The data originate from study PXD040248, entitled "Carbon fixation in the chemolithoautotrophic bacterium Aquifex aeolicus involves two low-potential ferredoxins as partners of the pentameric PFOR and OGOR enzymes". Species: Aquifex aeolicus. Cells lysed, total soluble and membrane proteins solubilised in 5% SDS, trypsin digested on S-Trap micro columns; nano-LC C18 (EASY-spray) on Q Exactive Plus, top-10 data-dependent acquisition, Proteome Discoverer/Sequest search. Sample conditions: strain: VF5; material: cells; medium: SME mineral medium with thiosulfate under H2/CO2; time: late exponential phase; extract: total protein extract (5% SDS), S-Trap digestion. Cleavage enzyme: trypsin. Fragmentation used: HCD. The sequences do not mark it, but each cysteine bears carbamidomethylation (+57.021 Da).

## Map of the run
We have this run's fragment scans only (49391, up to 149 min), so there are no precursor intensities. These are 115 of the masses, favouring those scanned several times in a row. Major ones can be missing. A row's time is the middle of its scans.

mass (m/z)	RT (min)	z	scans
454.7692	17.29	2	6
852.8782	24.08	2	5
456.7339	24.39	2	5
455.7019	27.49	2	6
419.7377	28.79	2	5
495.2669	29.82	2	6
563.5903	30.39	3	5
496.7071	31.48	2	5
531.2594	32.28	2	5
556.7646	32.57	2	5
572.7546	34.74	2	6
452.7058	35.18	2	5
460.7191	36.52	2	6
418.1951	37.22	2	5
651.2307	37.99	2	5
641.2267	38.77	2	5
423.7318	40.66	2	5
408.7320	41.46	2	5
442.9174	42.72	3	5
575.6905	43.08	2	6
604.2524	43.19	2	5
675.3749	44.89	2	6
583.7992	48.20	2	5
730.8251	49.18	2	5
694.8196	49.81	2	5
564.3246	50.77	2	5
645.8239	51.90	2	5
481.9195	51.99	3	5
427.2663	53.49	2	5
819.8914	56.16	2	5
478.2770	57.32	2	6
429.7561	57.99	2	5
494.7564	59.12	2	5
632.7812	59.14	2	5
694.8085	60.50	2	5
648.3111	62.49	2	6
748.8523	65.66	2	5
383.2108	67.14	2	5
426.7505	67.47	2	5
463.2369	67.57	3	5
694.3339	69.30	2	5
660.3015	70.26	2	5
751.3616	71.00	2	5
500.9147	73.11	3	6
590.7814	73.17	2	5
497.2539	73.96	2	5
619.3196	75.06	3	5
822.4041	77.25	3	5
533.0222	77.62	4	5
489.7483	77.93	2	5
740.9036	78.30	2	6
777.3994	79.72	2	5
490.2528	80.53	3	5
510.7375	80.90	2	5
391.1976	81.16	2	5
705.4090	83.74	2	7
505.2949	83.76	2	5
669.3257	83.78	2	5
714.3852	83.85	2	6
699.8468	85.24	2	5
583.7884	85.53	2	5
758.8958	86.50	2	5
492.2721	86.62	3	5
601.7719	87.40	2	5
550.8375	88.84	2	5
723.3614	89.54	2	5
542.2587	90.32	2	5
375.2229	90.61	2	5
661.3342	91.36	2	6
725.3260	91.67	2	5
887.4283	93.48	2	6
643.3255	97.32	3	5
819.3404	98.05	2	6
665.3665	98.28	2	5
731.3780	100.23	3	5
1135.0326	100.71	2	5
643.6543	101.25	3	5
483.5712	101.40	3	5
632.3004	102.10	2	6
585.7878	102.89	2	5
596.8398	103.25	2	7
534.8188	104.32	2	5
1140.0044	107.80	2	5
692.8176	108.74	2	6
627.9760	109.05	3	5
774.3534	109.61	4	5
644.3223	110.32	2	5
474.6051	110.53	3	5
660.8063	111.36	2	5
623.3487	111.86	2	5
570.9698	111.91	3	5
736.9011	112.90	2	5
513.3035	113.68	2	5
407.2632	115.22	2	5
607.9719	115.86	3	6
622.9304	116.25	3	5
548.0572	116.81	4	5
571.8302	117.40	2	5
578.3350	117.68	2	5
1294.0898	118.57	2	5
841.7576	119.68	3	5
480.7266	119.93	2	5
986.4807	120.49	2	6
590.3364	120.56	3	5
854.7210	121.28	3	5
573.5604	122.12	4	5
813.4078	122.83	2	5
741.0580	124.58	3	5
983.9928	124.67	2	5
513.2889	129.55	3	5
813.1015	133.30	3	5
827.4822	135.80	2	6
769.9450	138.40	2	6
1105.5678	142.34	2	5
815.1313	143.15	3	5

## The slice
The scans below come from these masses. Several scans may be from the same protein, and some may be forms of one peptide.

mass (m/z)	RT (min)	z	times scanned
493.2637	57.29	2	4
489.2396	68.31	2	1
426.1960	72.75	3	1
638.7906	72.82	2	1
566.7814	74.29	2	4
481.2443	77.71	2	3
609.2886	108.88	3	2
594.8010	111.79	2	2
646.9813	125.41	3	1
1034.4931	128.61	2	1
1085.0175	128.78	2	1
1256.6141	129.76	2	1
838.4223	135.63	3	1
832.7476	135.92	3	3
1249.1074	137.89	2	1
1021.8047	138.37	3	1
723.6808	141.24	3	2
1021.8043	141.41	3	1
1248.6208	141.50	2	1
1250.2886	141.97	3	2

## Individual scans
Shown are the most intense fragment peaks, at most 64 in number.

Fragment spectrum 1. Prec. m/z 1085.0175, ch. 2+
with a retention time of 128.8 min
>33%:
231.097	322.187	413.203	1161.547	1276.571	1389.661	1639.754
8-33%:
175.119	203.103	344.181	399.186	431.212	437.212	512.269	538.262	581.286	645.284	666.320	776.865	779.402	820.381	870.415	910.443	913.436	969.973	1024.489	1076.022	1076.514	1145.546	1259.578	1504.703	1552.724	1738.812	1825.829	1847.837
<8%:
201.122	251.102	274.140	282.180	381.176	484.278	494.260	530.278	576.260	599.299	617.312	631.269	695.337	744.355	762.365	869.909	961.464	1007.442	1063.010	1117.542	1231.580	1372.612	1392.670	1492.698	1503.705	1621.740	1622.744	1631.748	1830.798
Best match: TELSVSYIDHNMLQTDFR
Certainty: 99%
Also possible: none
Assigned peaks: 175.119 -> y1 | 201.122 -> int LS | 203.103 -> a2 | 231.097 -> b2 | 251.102 -> int SY | 274.140 -> int SVS | 322.187 -> y2 | 344.181 -> b3 | 413.203 -> b4-H2O | 431.212 -> b4 | 437.212 -> y3 | 512.269 -> b5-H2O | 530.278 -> b5 | 538.262 -> y4 | 581.286 -> y9²⁺ | 599.299 -> b6-H2O | 617.312 -> b6 | 666.320 -> y5 | 695.337 -> y11²⁺ | 762.365 -> b7-H2O | 776.865 -> y12²⁺ | 779.402 -> y6 | 820.381 -> y13²⁺ | 869.909 -> y14²⁺ | 870.415 -> y14²⁺ 13C | 910.443 -> y7 | 913.436 -> y15²⁺ | 961.464 -> y16-NH3²⁺ | 969.973 -> y16²⁺ | 1024.489 -> y8 | 1076.022 -> p-H2O²⁺ | 1076.514 -> p-NH3²⁺ | 1145.546 -> b10 | 1161.547 -> y9 | 1259.578 -> b11 | 1276.571 -> y10 | 1372.612 -> b12-H2O | 1389.661 -> y11 | 1503.705 -> b13 | 1504.703 -> b13 13C | 1552.724 -> y12 | 1621.740 -> y13-H2O | 1622.744 -> y13-NH3 | 1631.748 -> b14 | 1639.754 -> y13 | 1738.812 -> y14 | 1825.829 -> y15 | 1830.798 -> b16-NH3 | 1847.837 -> b16

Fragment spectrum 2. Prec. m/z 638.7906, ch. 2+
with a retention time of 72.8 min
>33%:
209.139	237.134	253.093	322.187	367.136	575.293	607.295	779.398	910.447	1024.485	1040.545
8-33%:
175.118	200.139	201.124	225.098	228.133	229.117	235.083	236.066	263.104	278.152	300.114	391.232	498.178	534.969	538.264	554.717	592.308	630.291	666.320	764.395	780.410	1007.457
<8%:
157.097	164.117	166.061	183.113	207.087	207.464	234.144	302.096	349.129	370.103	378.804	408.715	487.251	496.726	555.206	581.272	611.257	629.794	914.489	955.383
Relative to scan 1, this peptide measures about 892.45 Da lighter. The peaks in common include that scan's y1, y2, y4, y5, y6, y7, y8 and y9²⁺. Moved by the same mass: scan 1's b10 to 253.093 (b2 here), b13 to 611.257 (b5 here), b16 to 955.383 (b8 here).
Best match: DHNMLQTDFR
Certainty: 99%
Also possible: none
Assigned peaks: 175.118 -> y1 | 225.098 -> a2 | 235.083 -> b2-H2O | 253.093 -> b2 | 263.104 -> int DF | 322.187 -> y2 | 349.129 -> b3-H2O | 367.136 -> b3 | 498.178 -> b4 | 538.264 -> y4 | 581.272 -> y9²⁺ | 611.257 -> b5 | 629.794 -> p-H2O²⁺ | 630.291 -> p-H2O²⁺ 13C | 666.320 -> y5 | 779.398 -> y6 | 910.447 -> y7 | 955.383 -> b8 | 1007.457 -> y8-NH3 | 1024.485 -> y8

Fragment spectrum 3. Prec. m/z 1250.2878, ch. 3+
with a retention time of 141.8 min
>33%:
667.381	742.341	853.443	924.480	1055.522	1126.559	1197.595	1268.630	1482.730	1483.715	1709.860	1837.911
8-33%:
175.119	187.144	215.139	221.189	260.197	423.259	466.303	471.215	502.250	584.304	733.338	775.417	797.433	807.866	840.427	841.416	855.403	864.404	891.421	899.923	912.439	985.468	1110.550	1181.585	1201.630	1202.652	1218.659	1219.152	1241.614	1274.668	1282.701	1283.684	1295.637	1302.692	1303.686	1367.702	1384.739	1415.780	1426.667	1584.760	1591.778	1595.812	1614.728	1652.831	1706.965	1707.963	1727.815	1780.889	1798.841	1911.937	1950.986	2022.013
Best match: TLLGSDSHTPTAGGMGMLAIGAGGLDVAAAMAGEPFYLK
Certainty: 99%
Also possible: none
Assigned peaks: 187.144 -> a2 | 215.139 -> b2 | 260.197 -> y2 | 423.259 -> y3 | 667.381 -> y5 | 733.338 -> b16-H2O²⁺ | 742.341 -> b16²⁺ | 807.866 -> b17²⁺ | 853.443 -> y7 | 855.403 -> b18-H2O²⁺ | 864.404 -> b18²⁺ | 899.923 -> b19²⁺ | 912.439 -> b9 | 924.480 -> y8 | 1055.522 -> y9 | 1110.550 -> b11 | 1126.559 -> y10 | 1181.585 -> b12 | 1197.595 -> y11 | 1268.630 -> y12 | 1367.702 -> y13 | 1426.667 -> b15 | 1482.730 -> y14 | 1595.812 -> y15 | 1614.728 -> b17 | 1652.831 -> y16 | 1709.860 -> y17 | 1727.815 -> b18 | 1780.889 -> y18 | 1798.841 -> b19 | 1837.911 -> y19 | 1911.937 -> b20 | 1950.986 -> y20 | 2022.013 -> y21

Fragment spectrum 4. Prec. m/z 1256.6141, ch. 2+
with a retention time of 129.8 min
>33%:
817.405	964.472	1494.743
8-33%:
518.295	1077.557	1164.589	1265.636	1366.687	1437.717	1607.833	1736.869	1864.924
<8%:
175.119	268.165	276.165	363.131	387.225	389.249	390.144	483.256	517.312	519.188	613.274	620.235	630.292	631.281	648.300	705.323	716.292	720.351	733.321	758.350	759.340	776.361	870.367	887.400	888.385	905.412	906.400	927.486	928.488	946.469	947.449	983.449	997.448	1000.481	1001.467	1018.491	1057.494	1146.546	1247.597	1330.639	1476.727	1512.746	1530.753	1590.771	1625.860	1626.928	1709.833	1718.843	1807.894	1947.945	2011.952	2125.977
Best match: ATITNM(ox)GAELGATTSIFPSDEITR
Certainty: 99%
Also possible: none
Assigned peaks: 175.119 -> y1 | 268.165 -> b3-H2O | 276.165 -> y2 | 363.131 -> int TNM(ox) | 387.225 -> b4 | 389.249 -> y3 | 390.144 -> int NM(ox)GA | 483.256 -> b5-H2O | 518.295 -> y4 | 630.292 -> b6-H2O | 631.281 -> b6-NH3 | 648.300 -> b6 | 705.323 -> b7 | 720.351 -> y6 | 758.350 -> b8-H2O | 759.340 -> b8-NH3 | 776.361 -> b8 | 817.405 -> y7 | 887.400 -> b9-H2O | 888.385 -> b9-NH3 | 905.412 -> b9 | 946.469 -> y8-H2O | 947.449 -> y8-NH3 | 964.472 -> y8 | 1000.481 -> b10-H2O | 1001.467 -> b10-NH3 | 1018.491 -> b10 | 1057.494 -> b11-H2O | 1077.557 -> y9 | 1146.546 -> b12 | 1164.589 -> y10 | 1247.597 -> b13 | 1265.636 -> y11 | 1330.639 -> b14-H2O | 1366.687 -> y12 | 1437.717 -> y13 | 1476.727 -> y14-H2O | 1494.743 -> y14 | 1530.753 -> b16-H2O | 1607.833 -> y15 | 1718.843 -> y16-H2O | 1736.869 -> y16 | 1807.894 -> y17 | 1864.924 -> y18 | 2011.952 -> y19 | 2125.977 -> y20

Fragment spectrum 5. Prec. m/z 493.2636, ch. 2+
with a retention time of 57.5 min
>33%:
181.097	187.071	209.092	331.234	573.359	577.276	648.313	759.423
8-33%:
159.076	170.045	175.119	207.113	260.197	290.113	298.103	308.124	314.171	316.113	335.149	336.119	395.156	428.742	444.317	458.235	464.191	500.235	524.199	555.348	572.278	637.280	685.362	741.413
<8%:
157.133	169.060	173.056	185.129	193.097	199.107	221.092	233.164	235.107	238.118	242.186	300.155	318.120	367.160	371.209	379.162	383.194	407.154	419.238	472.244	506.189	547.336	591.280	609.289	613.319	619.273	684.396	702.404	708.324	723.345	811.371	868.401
Best match: EPGEEIAIK
Certainty: 99%
Also possible: none
Assigned peaks: 157.133 -> int IA-CO | 159.076 -> int GE-CO | 169.060 -> int GE-H2O | 185.129 -> int IA | 187.071 -> int GE | 199.107 -> a2 | 209.092 -> b2-H2O | 242.186 -> y2-H2O | 260.197 -> y2 | 298.103 -> int GEE-H2O | 314.171 -> int EIA | 316.113 -> int GEE | 331.234 -> y3 | 371.209 -> y7-H2O²⁺ | 395.156 -> b4-H2O | 428.742 -> y8²⁺ | 444.317 -> y4 | 524.199 -> b5-H2O | 555.348 -> y5-H2O | 573.359 -> y5 | 637.280 -> b6-H2O | 684.396 -> y6-H2O | 702.404 -> y6 | 708.324 -> b7-H2O | 741.413 -> y7-H2O | 759.423 -> y7

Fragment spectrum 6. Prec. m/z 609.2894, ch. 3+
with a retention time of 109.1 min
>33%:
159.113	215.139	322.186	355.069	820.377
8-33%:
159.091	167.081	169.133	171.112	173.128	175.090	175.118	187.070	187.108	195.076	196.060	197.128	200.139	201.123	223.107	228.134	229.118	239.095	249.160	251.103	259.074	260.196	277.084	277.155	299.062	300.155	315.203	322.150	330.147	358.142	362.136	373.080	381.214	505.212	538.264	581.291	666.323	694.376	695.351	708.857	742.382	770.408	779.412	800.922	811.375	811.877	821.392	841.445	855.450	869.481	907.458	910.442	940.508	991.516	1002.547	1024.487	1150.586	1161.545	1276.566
Relative to scan 1, this peptide measures about 343.17 Da lighter. Shared peaks include scan 1's y4, y5, y6, y7, y8, y9, y10 and y13²⁺. Shifted by that mass: scan 1's b5 to 187.108 (b2 here).
Best match: SVSYIDHNMLQTDFR
Certainty: 99%
Also possible: none
Assigned peaks: 159.113 -> a2 | 175.118 -> y1 | 187.108 -> b2 | 322.186 -> y2 | 538.264 -> y4 | 666.323 -> y5 | 779.412 -> y6 | 811.375 -> y13-H2O²⁺ | 811.877 -> y13-H2O²⁺ 13C | 820.377 -> y13²⁺ | 910.442 -> y7 | 1024.487 -> y8 | 1161.545 -> y9 | 1276.566 -> y10

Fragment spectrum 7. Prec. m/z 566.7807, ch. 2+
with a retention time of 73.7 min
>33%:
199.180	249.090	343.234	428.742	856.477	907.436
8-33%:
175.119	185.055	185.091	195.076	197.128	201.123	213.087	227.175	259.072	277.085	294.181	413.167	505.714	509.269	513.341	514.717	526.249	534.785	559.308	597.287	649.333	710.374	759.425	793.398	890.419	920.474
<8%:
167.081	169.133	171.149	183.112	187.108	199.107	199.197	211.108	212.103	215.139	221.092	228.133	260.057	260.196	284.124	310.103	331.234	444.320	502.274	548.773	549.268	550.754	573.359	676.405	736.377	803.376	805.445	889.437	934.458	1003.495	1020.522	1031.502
Compared with scan 5, the neutral mass is about 147.03 Da heavier. Shared peaks include that scan's y2, y3, y4, y5, y7 and y8²⁺.
Best match: M(ox)EPGEEIAIK
Certainty: 99%
Also possible: none
Assigned peaks: 213.087 -> b2-CH4SO | 249.090 -> a2 | 259.072 -> b2-H2O | 260.196 -> y2 | 277.085 -> b2 | 284.124 -> int EPG | 331.234 -> y3 | 413.167 -> int EPGE | 428.742 -> y8²⁺ | 444.320 -> y4 | 526.249 -> int PGEEI | 534.785 -> p-CH4SO²⁺ | 573.359 -> y5 | 597.287 -> int PGEEIA | 759.425 -> y7 | 856.477 -> y8
Likely also present: LLNGSFNNVR (2+), giving 175.119 -> y1 | 227.175 -> b2 | 502.274 -> y4 | 736.377 -> y6 | 793.398 -> y7 | 907.436 -> y8 | 1020.522 -> y9

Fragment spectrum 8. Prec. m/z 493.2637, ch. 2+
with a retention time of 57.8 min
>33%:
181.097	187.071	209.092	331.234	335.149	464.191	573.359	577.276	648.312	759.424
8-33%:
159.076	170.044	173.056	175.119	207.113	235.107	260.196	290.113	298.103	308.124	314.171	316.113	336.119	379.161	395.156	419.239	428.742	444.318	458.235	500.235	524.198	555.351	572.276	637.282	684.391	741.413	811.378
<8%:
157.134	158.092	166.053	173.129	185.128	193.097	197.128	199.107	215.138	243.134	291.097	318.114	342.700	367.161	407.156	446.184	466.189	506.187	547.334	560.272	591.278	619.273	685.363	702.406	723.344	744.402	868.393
The same precursor as scan 5 and at about the same time. Shared peaks include that scan's y2, y3, y4, y5, y6, y7 and y8²⁺.
Best match: EPGEEIAIK
Certainty: 99%
Also possible: none
Assigned peaks: 199.107 -> a2 | 209.092 -> b2-H2O | 260.196 -> y2 | 298.103 -> int GEE-H2O | 314.171 -> int EIA | 316.113 -> int GEE | 331.234 -> y3 | 342.700 -> y6-H2O²⁺ | 395.156 -> b4-H2O | 428.742 -> y8²⁺ | 444.318 -> y4 | 524.198 -> b5-H2O | 555.351 -> y5-H2O | 573.359 -> y5 | 637.282 -> b6-H2O | 684.391 -> y6-H2O | 702.406 -> y6 | 741.413 -> y7-H2O | 759.424 -> y7

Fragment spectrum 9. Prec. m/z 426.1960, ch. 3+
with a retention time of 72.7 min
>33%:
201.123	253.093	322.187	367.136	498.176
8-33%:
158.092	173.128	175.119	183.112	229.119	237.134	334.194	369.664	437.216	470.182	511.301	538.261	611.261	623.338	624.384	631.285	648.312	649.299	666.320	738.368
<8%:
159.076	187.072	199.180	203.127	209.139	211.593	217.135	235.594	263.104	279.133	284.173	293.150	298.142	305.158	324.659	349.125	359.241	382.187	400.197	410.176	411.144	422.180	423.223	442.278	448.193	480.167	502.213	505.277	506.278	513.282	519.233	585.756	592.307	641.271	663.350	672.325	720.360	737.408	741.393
Same neutral mass as scan 2, at another charge and at about the same time. The peaks in common include that scan's b2, b3, b4, b5, y1, y2, y4 and y5.
Best match: DHNMLQTDFR
Certainty: 99%
Also possible: none
Assigned peaks: 158.092 -> y1-NH3 | 175.119 -> y1 | 253.093 -> b2 | 263.104 -> int DF | 305.158 -> y2-NH3 | 322.187 -> y2 | 324.659 -> y5-H2O²⁺ | 349.125 -> b3-H2O | 367.136 -> b3 | 437.216 -> y3 | 470.182 -> a4 | 480.167 -> b4-H2O | 498.176 -> b4 | 538.261 -> y4 | 611.261 -> b5 | 648.312 -> y5-H2O | 649.299 -> y5-NH3 | 666.320 -> y5

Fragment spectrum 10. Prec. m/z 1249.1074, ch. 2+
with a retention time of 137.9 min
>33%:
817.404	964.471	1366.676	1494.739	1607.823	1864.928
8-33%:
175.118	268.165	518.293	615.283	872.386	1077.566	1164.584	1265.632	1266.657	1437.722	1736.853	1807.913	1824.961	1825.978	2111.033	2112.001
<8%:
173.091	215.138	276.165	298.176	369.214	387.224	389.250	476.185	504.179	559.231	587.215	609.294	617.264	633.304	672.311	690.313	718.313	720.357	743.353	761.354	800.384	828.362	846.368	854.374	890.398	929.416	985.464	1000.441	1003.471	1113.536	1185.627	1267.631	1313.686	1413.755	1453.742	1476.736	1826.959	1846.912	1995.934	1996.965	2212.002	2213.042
Against scan 4, the neutral mass is about 15.01 Da lighter. Shared peaks include that scan's y10, y11, y12, y13, y14, y15, y16 and y17. Moved by the same mass: scan 4's b7 to 690.313, b8 to 761.354, b9 to 890.398, b10 to 1003.471.
Best match: ATITN(deam)MGAELGATTSIFPSDEITR
Certainty: 95%
Also possible: none
Assigned peaks: 173.091 -> b2 | 175.118 -> y1 | 215.138 -> int TI | 268.165 -> b3-H2O | 276.165 -> y2 | 369.214 -> b4-H2O | 387.224 -> b4 | 389.250 -> y3 | 518.293 -> y4 | 615.283 -> b6-H2O | 672.311 -> b7-H2O | 690.313 -> b7 | 720.357 -> y6 | 743.353 -> b8-H2O | 761.354 -> b8 | 800.384 -> y7-NH3 | 817.404 -> y7 | 872.386 -> b9-H2O | 890.398 -> b9 | 964.471 -> y8 | 985.464 -> b10-H2O | 1003.471 -> b10 | 1077.566 -> y9 | 1113.536 -> b12-H2O | 1164.584 -> y10 | 1265.632 -> y11 | 1366.676 -> y12 | 1437.722 -> y13 | 1476.736 -> y14-H2O | 1494.739 -> y14 | 1607.823 -> y15 | 1736.853 -> y16 | 1807.913 -> y17 | 1846.912 -> b19-H2O | 1864.928 -> b19 | 1995.934 -> y19 | 2111.033 -> y20 | 2212.002 -> y21

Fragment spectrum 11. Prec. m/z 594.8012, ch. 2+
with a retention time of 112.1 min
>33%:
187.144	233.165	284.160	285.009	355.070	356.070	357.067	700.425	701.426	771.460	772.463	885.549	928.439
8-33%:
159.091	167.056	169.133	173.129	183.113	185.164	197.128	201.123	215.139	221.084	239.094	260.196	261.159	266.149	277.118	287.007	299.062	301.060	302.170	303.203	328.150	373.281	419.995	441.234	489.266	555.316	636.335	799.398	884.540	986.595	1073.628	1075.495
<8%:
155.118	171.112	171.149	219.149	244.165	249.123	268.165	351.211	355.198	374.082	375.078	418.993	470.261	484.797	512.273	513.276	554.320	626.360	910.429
Best match: IFEYFGEGVK
Certainty: 90%
Also possible: none
Assigned peaks: 233.165 -> a2 | 261.159 -> b2 | 303.203 -> y3 | 489.266 -> y5 | 636.335 -> y6 | 799.398 -> y7 | 910.429 -> y8-H2O | 928.439 -> y8

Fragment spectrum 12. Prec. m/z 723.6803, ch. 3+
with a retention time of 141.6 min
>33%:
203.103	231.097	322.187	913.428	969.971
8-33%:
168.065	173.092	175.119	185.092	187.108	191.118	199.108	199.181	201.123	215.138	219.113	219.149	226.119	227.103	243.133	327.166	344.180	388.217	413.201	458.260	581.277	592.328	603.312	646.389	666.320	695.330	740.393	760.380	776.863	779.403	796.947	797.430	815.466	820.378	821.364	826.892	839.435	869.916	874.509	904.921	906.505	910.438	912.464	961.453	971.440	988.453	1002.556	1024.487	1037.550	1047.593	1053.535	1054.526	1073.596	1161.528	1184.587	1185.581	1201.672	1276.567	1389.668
Same neutral mass as scan 1, at another charge, but 13 min later. Recurring here: scan 1's y10, y11, y11²⁺, y12²⁺, y13²⁺, y14²⁺, y15²⁺ and y16²⁺.
Best match: TELSVSYIDHNMLQTDFR
Certainty: 99%
Also possible: none
Assigned peaks: 175.119 -> y1 | 187.108 -> int SV | 201.123 -> int LS | 203.103 -> a2 | 215.138 -> int EL-CO | 219.113 -> y3²⁺ | 231.097 -> b2 | 243.133 -> int EL | 322.187 -> y2 | 344.180 -> b3 | 413.201 -> b4-H2O | 581.277 -> y9²⁺ | 666.320 -> y5 | 695.330 -> y11²⁺ | 776.863 -> y12²⁺ | 779.403 -> y6 | 820.378 -> y13²⁺ | 869.916 -> y14²⁺ | 904.921 -> y15-NH3²⁺ | 910.438 -> y7 | 913.428 -> y15²⁺ | 961.453 -> y16-NH3²⁺ | 969.971 -> y16²⁺ | 1024.487 -> y8 | 1276.567 -> y10 | 1389.668 -> y11

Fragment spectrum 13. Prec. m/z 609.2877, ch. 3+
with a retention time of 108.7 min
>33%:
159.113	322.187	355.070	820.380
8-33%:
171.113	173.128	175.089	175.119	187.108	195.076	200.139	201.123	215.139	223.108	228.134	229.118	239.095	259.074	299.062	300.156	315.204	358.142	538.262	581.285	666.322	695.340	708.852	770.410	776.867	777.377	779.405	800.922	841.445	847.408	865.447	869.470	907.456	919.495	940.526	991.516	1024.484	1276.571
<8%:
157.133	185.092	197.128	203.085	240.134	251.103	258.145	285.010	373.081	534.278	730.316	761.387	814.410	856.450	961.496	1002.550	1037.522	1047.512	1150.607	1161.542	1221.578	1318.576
The same precursor as scan 6 and at about the same time. Recurring here: scan 6's y2, y4, y5, y6, y8, y9, y10 and y13²⁺.
Best match: SVSYIDHNMLQTDFR
Certainty: 99%
Also possible: none
Assigned peaks: 159.113 -> a2 | 175.119 -> y1 | 187.108 -> b2 | 201.123 -> int ID-CO | 223.108 -> int SY-CO | 229.118 -> int ID | 251.103 -> int SY | 322.187 -> y2 | 538.262 -> y4 | 581.285 -> y9²⁺ | 666.322 -> y5 | 761.387 -> y6-H2O | 776.867 -> y12²⁺ | 779.405 -> y6 | 820.380 -> y13²⁺ | 1024.484 -> y8 | 1161.542 -> y9 | 1276.571 -> y10

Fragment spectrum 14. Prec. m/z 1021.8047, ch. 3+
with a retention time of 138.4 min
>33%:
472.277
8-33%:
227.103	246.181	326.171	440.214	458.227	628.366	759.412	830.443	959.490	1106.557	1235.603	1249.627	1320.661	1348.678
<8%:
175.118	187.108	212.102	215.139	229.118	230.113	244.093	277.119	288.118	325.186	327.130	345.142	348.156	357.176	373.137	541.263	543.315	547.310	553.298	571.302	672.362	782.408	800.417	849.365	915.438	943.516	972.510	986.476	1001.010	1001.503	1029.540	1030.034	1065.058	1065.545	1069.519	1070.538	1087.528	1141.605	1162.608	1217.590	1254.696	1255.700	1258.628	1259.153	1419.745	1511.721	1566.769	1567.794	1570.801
Best match: IDQTLTQDATGTM(ox)CYLEFEAMGVPEVK
Certainty: 99%
Also possible: none
Assigned peaks: 212.102 -> int QT-H2O | 215.139 -> int TL | 227.103 -> int PE | 229.118 -> b2 | 230.113 -> int QT | 244.093 -> int DQ | 246.181 -> y2 | 277.119 -> int EF | 288.118 -> int DAT | 326.171 -> int VPE | 327.130 -> int DQT-H2O | 345.142 -> int DQT | 348.156 -> int FEA | 357.176 -> b3 | 440.214 -> b4-H2O | 458.227 -> b4 | 472.277 -> y4 | 543.315 -> a5 | 553.298 -> b5-H2O | 571.302 -> b5 | 628.366 -> y6 | 672.362 -> b6 | 759.412 -> y7 | 782.408 -> b7-H2O | 800.417 -> b7 | 830.443 -> y8 | 915.438 -> b8 | 959.490 -> y9 | 986.476 -> b9 | 1069.519 -> b10-H2O | 1087.528 -> b10 | 1106.557 -> y10 | 1217.590 -> y11-H2O | 1235.603 -> y11 | 1348.678 -> y12 | 1511.721 -> y13

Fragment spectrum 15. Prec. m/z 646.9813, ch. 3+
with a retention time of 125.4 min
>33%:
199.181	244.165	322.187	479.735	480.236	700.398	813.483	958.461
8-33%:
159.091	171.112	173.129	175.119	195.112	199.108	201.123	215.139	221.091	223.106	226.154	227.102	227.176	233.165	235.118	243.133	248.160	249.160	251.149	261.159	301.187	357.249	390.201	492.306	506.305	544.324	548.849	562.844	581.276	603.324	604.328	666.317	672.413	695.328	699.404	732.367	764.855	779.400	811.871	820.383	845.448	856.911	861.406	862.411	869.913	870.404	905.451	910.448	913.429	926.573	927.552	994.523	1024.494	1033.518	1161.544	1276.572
Compared with scan 6, this peptide measures about 113.08 Da heavier. The peaks in common include that scan's y2, y5, y6, y7, y8, y9, y10 and y13²⁺.
Best match: LSVSYIDHNMLQTDFR
Certainty: 99%
Also possible: none
Assigned peaks: 173.129 -> a2 | 175.119 -> y1 | 201.123 -> b2 | 322.187 -> y2 | 390.201 -> y6²⁺ | 581.276 -> y9²⁺ | 666.317 -> y5 | 695.328 -> y11²⁺ | 779.400 -> y6 | 811.871 -> y13-NH3²⁺ | 820.383 -> y13²⁺ | 861.406 -> y14-NH3²⁺ | 869.913 -> y14²⁺ | 910.448 -> y7 | 913.429 -> y15²⁺ | 1024.494 -> y8 | 1161.544 -> y9 | 1276.572 -> y10

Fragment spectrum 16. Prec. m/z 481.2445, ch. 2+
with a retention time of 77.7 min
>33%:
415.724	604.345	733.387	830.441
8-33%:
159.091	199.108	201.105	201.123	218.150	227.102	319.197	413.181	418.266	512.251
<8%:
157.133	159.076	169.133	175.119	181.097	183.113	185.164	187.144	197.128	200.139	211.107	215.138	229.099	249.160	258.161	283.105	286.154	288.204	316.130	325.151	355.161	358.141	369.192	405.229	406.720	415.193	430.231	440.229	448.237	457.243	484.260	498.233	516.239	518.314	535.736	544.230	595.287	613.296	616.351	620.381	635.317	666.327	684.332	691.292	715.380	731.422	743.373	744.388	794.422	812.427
Best match: MPEWVTAK
Certainty: 99%
Also possible: none
Assigned peaks: 159.091 -> imm W | 199.108 -> int PE-CO | 200.139 -> y2-H2O | 201.105 -> a2 | 201.123 -> y2-NH3 | 218.150 -> y2 | 227.102 -> int PE | 229.099 -> b2 | 258.161 -> int WV-CO | 286.154 -> int WV | 316.130 -> int EW | 319.197 -> y3 | 358.141 -> b3 | 406.720 -> y7-H2O²⁺ | 413.181 -> int PEW | 415.724 -> y7²⁺ | 418.266 -> y4 | 512.251 -> int PEWV | 604.345 -> y5 | 613.296 -> int PEWVT | 684.332 -> int PEWVTA | 715.380 -> y6-H2O | 733.387 -> y6 | 812.427 -> y7-H2O | 830.441 -> y7

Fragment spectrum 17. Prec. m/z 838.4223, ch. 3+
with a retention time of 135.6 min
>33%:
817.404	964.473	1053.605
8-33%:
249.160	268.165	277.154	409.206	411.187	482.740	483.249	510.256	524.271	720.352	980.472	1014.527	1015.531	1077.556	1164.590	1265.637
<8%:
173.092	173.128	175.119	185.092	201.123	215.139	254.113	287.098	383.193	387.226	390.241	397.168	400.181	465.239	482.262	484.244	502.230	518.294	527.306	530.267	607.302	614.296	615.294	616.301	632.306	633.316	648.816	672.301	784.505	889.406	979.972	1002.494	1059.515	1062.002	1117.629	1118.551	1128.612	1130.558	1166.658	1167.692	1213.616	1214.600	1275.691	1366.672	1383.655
Best match: ATITNM(ox)GAELGATTSIFPSDEITR picked at isotope +1
Certainty: 85%
Also possible: none of these, probability 15%
Assigned peaks: 173.092 -> b2 | 173.128 -> int SI-CO | 175.119 -> y1 | 185.092 -> int PS | 201.123 -> int SI | 215.139 -> int TI | 268.165 -> b3-H2O | 387.226 -> b4 | 409.206 -> y7²⁺ | 482.740 -> y8²⁺ | 484.244 -> b5-NH3 | 518.294 -> y4 | 633.316 -> y5 | 720.352 -> y6 | 817.404 -> y7 | 964.473 -> y8 | 1077.556 -> y9 | 1164.590 -> y10 | 1265.637 -> y11 | 1366.672 -> y12

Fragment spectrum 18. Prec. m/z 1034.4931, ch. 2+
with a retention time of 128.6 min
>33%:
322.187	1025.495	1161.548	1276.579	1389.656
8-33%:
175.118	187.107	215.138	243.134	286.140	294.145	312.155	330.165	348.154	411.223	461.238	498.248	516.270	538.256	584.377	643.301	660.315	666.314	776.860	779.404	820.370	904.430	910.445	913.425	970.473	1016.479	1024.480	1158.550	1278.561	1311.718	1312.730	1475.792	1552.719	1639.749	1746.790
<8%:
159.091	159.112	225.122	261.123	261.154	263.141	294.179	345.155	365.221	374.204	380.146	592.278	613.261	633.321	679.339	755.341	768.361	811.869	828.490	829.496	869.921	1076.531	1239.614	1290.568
Relative to scan 12, this peptide measures about 101.05 Da lighter. The peaks in common include that scan's y7, y8, y10, y11, y12²⁺, y13²⁺, y14²⁺ and y15²⁺. Moved by the same mass: that scan's b3 to 243.134 (b2 here).
Best match: ELSVSYIDHNMLQTDFR
Certainty: 99%
Also possible: none
Assigned peaks: 159.112 -> int SV-CO | 175.118 -> y1 | 187.107 -> int SV | 215.138 -> a2 | 225.122 -> b2-H2O | 243.134 -> b2 | 312.155 -> b3-H2O | 322.187 -> y2 | 330.165 -> b3 | 411.223 -> b4-H2O | 498.248 -> b5-H2O | 516.270 -> b5 | 538.256 -> y4 | 666.314 -> y5 | 679.339 -> b6 | 768.361 -> y12-NH3²⁺ | 776.860 -> y12²⁺ | 779.404 -> y6 | 811.869 -> y13-NH3²⁺ | 820.370 -> y13²⁺ | 869.921 -> y14²⁺ | 904.430 -> y15-H2O²⁺ | 910.445 -> y7 | 913.425 -> y15²⁺ | 1024.480 -> y8 | 1025.495 -> p-H2O²⁺ | 1158.550 -> b10 | 1161.548 -> y9 | 1276.579 -> y10 | 1389.656 -> y11 | 1552.719 -> y12 | 1639.749 -> y13 | 1746.790 -> b15

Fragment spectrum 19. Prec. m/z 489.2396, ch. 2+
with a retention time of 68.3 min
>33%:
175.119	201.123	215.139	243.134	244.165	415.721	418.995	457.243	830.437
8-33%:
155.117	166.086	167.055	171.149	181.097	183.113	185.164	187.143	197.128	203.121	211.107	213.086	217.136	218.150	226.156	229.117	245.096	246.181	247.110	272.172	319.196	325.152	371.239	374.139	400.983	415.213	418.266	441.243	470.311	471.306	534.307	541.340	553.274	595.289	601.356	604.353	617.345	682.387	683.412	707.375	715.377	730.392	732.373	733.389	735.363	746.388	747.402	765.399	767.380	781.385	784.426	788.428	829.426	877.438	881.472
Compared with scan 16, the neutral mass is about 15.99 Da heavier. Recurring here: scan 16's y2, y3, y4, y5, y6, y7 and y7²⁺. Shifted by that mass: that scan's b2 to 245.096, b3 to 374.139.
Best match: M(ox)PEWVTAK
Certainty: 99%
Also possible: none
Assigned peaks: 181.097 -> b2-CH4SO | 201.123 -> y2-NH3 | 218.150 -> y2 | 245.096 -> b2 | 319.196 -> y3 | 374.139 -> b3 | 415.721 -> y7²⁺ | 418.266 -> y4 | 457.243 -> p-CH4SO²⁺ | 595.289 -> b5-CH4SO | 604.353 -> y5 | 715.377 -> y6-H2O | 733.389 -> y6 | 830.437 -> y7

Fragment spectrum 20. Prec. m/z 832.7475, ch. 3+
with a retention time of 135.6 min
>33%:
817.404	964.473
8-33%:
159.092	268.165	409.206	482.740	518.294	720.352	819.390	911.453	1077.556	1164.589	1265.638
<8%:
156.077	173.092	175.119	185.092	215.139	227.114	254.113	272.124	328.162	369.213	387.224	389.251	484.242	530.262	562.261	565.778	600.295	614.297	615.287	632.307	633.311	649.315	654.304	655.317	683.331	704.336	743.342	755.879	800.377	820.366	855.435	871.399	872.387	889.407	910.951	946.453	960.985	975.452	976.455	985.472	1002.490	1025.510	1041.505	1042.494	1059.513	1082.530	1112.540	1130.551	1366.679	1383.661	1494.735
Compared with scan 10, the neutral mass is about 0.98 Da lighter. Recurring here: scan 10's y6, y7, y8, y9, y10, y11, y12 and y14. Moved by the same mass: scan 10's b9 to 889.407, b10 to 1002.490.
Best match: ATITNMGAELGATTSIFPSDEITR
Certainty: 99%
Also possible: none
Assigned peaks: 173.092 -> b2 | 175.119 -> y1 | 185.092 -> int PS | 215.139 -> int TI | 268.165 -> b3-H2O | 369.213 -> b4-H2O | 387.224 -> b4 | 389.251 -> y3 | 409.206 -> y7²⁺ | 482.740 -> y8²⁺ | 484.242 -> b5-NH3 | 518.294 -> y4 | 614.297 -> b6-H2O | 632.307 -> b6 | 720.352 -> y6 | 743.342 -> b8-NH3 | 800.377 -> y7-NH3 | 817.404 -> y7 | 871.399 -> b9-H2O | 872.387 -> b9-NH3 | 889.407 -> b9 | 964.473 -> y8 | 985.472 -> b10-NH3 | 1002.490 -> b10 | 1041.505 -> b11-H2O | 1042.494 -> b11-NH3 | 1059.513 -> b11 | 1077.556 -> y9 | 1112.540 -> b12-H2O | 1130.551 -> b12 | 1164.589 -> y10 | 1265.638 -> y11 | 1366.679 -> y12 | 1494.735 -> y14

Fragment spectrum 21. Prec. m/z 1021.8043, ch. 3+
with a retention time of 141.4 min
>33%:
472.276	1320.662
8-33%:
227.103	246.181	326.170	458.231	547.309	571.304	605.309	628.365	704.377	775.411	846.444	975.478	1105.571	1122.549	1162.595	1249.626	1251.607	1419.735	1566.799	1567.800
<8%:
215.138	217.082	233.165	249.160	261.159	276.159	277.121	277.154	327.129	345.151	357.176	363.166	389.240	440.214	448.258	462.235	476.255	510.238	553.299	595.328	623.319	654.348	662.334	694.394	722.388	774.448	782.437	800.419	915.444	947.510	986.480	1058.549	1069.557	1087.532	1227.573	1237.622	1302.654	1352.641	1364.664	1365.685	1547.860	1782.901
The same precursor as scan 14, but 3 min later. A modification may sit on another residue here, which would move the fragments between the two sites. The peaks in common include scan 14's b5, b7, b8, b9, b10, y2, y4 and y6.
Best match: IDQTLTQDATGTMCYLEFEAM(ox)GVPEVK
Certainty: 99%
Also possible: none
Assigned peaks: 215.138 -> int TL | 227.103 -> int PE | 246.181 -> y2 | 249.160 -> int YL-CO | 277.154 -> int YL | 326.170 -> int VPE | 357.176 -> b3 | 440.214 -> b4-H2O | 458.231 -> b4 | 472.276 -> y4 | 553.299 -> b5-H2O | 571.304 -> b5 | 628.365 -> y6 | 654.348 -> b6-H2O | 775.411 -> y7 | 782.437 -> y8-CH4SO | 800.419 -> b7 | 846.444 -> y8 | 915.444 -> b8 | 975.478 -> y9 | 986.480 -> b9 | 1058.549 -> y10-CH4SO | 1087.532 -> b10 | 1122.549 -> y10 | 1227.573 -> b12-H2O | 1251.607 -> y11 | 1364.664 -> y12

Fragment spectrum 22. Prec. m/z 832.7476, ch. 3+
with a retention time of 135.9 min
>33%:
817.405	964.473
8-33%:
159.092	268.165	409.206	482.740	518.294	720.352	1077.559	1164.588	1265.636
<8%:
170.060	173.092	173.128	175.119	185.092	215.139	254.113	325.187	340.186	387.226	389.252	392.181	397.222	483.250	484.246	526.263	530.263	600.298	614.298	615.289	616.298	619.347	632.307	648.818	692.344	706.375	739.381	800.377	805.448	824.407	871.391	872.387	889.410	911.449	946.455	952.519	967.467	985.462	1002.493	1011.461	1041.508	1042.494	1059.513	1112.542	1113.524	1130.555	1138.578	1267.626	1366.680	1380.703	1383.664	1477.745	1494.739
Same precursor as scan 20 and at about the same time. Recurring here: scan 20's y7²⁺, y8, y8²⁺, y9, y10, y11, y12 and y14.
Best match: ATITNMGAELGATTSIFPSDEITR
Certainty: 99%
Also possible: none
Assigned peaks: 173.092 -> b2 | 175.119 -> y1 | 185.092 -> int PS | 215.139 -> int TI | 268.165 -> b3-H2O | 387.226 -> b4 | 389.252 -> y3 | 409.206 -> y7²⁺ | 482.740 -> y8²⁺ | 518.294 -> y4 | 614.298 -> b6-H2O | 616.298 -> y5-NH3 | 632.307 -> b6 | 720.352 -> y6 | 800.377 -> y7-NH3 | 817.405 -> y7 | 871.391 -> b9-H2O | 872.387 -> b9-NH3 | 889.410 -> b9 | 946.455 -> y8-H2O | 964.473 -> y8 | 985.462 -> b10-NH3 | 1002.493 -> b10 | 1041.508 -> b11-H2O | 1042.494 -> b11-NH3 | 1059.513 -> b11 | 1077.559 -> y9 | 1112.542 -> b12-H2O | 1113.524 -> b12-NH3 | 1130.555 -> b12 | 1164.588 -> y10 | 1265.636 -> y11 | 1366.680 -> y12 | 1494.739 -> y14

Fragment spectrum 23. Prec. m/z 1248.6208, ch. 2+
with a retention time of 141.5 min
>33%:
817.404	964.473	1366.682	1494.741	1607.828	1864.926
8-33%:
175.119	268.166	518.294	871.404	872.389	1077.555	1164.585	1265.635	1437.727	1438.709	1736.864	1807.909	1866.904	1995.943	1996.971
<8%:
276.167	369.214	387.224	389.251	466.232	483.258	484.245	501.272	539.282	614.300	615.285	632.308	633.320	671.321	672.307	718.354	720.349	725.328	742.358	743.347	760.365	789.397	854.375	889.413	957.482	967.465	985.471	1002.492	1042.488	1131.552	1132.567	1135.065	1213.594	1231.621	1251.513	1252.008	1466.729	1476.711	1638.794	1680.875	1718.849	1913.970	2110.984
Same neutral mass as scan 22, at another charge, but 6 min later. Recurring here: scan 22's y6, y7, y8, y9, y10, y11, y12 and y14.
Best match: ATITNMGAELGATTSIFPSDEITR
Certainty: 99%
Also possible: none
Assigned peaks: 175.119 -> y1 | 268.166 -> b3-H2O | 276.167 -> y2 | 369.214 -> b4-H2O | 387.224 -> b4 | 389.251 -> y3 | 483.258 -> b5-H2O | 484.245 -> b5-NH3 | 518.294 -> y4 | 614.300 -> b6-H2O | 615.285 -> b6-NH3 | 632.308 -> b6 | 633.320 -> y5 | 671.321 -> b7-H2O | 672.307 -> b7-NH3 | 720.349 -> y6 | 742.358 -> b8-H2O | 760.365 -> b8 | 817.404 -> y7 | 871.404 -> b9-H2O | 872.389 -> b9-NH3 | 889.413 -> b9 | 964.473 -> y8 | 985.471 -> b10-NH3 | 1002.492 -> b10 | 1042.488 -> b11-NH3 | 1077.555 -> y9 | 1164.585 -> y10 | 1213.594 -> b13-H2O | 1265.635 -> y11 | 1366.682 -> y12 | 1437.727 -> y13 | 1494.741 -> y14 | 1607.828 -> y15 | 1718.849 -> y16-H2O | 1736.864 -> y16 | 1807.909 -> y17 | 1864.926 -> y18

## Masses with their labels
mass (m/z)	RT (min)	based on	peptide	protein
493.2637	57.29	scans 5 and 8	EPGEEIAIK	aco
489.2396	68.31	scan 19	M(ox)PEWVTAK	aco
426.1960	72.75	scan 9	DHNMLQTDFR	aco
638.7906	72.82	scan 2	DHNMLQTDFR	aco
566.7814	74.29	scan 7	M(ox)EPGEEIAIK	aco
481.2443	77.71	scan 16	MPEWVTAK	aco
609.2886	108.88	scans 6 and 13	SVSYIDHNMLQTDFR	aco
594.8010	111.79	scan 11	IFEYFGEGVK	aco
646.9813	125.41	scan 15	LSVSYIDHNMLQTDFR	aco
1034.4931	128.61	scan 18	ELSVSYIDHNMLQTDFR	aco
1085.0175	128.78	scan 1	TELSVSYIDHNMLQTDFR	aco
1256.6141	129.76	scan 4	ATITNM(ox)GAELGATTSIFPSDEITR	aco
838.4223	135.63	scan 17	ATITNM(ox)GAELGATTSIFPSDEITR picked at isotope +1	aco
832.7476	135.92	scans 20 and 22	ATITNMGAELGATTSIFPSDEITR	aco
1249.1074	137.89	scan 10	ATITN(deam)MGAELGATTSIFPSDEITR	aco
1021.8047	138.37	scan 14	IDQTLTQDATGTM(ox)CYLEFEAMGVPEVK	aco
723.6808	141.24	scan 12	TELSVSYIDHNMLQTDFR	aco
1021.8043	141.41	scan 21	IDQTLTQDATGTMCYLEFEAM(ox)GVPEVK	aco
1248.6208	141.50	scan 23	ATITNMGAELGATTSIFPSDEITR	aco
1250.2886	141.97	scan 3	TLLGSDSHTPTAGGMGMLAIGAGGLDVAAAMAGEPFYLK	aco

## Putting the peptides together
- Scans 1, 2, 3, 4, 5, 6, 7, 8, 9, 10, 11, 12, 13, 14, 15, 16, 17, 18, 19, 20, 21, 22 and 23: 12 peptides of Aconitate hydratase A (aco, O67656). These scans cover residues 20-74, 115-153, 166-173, 192-201 and 209-232 of its 659 residues.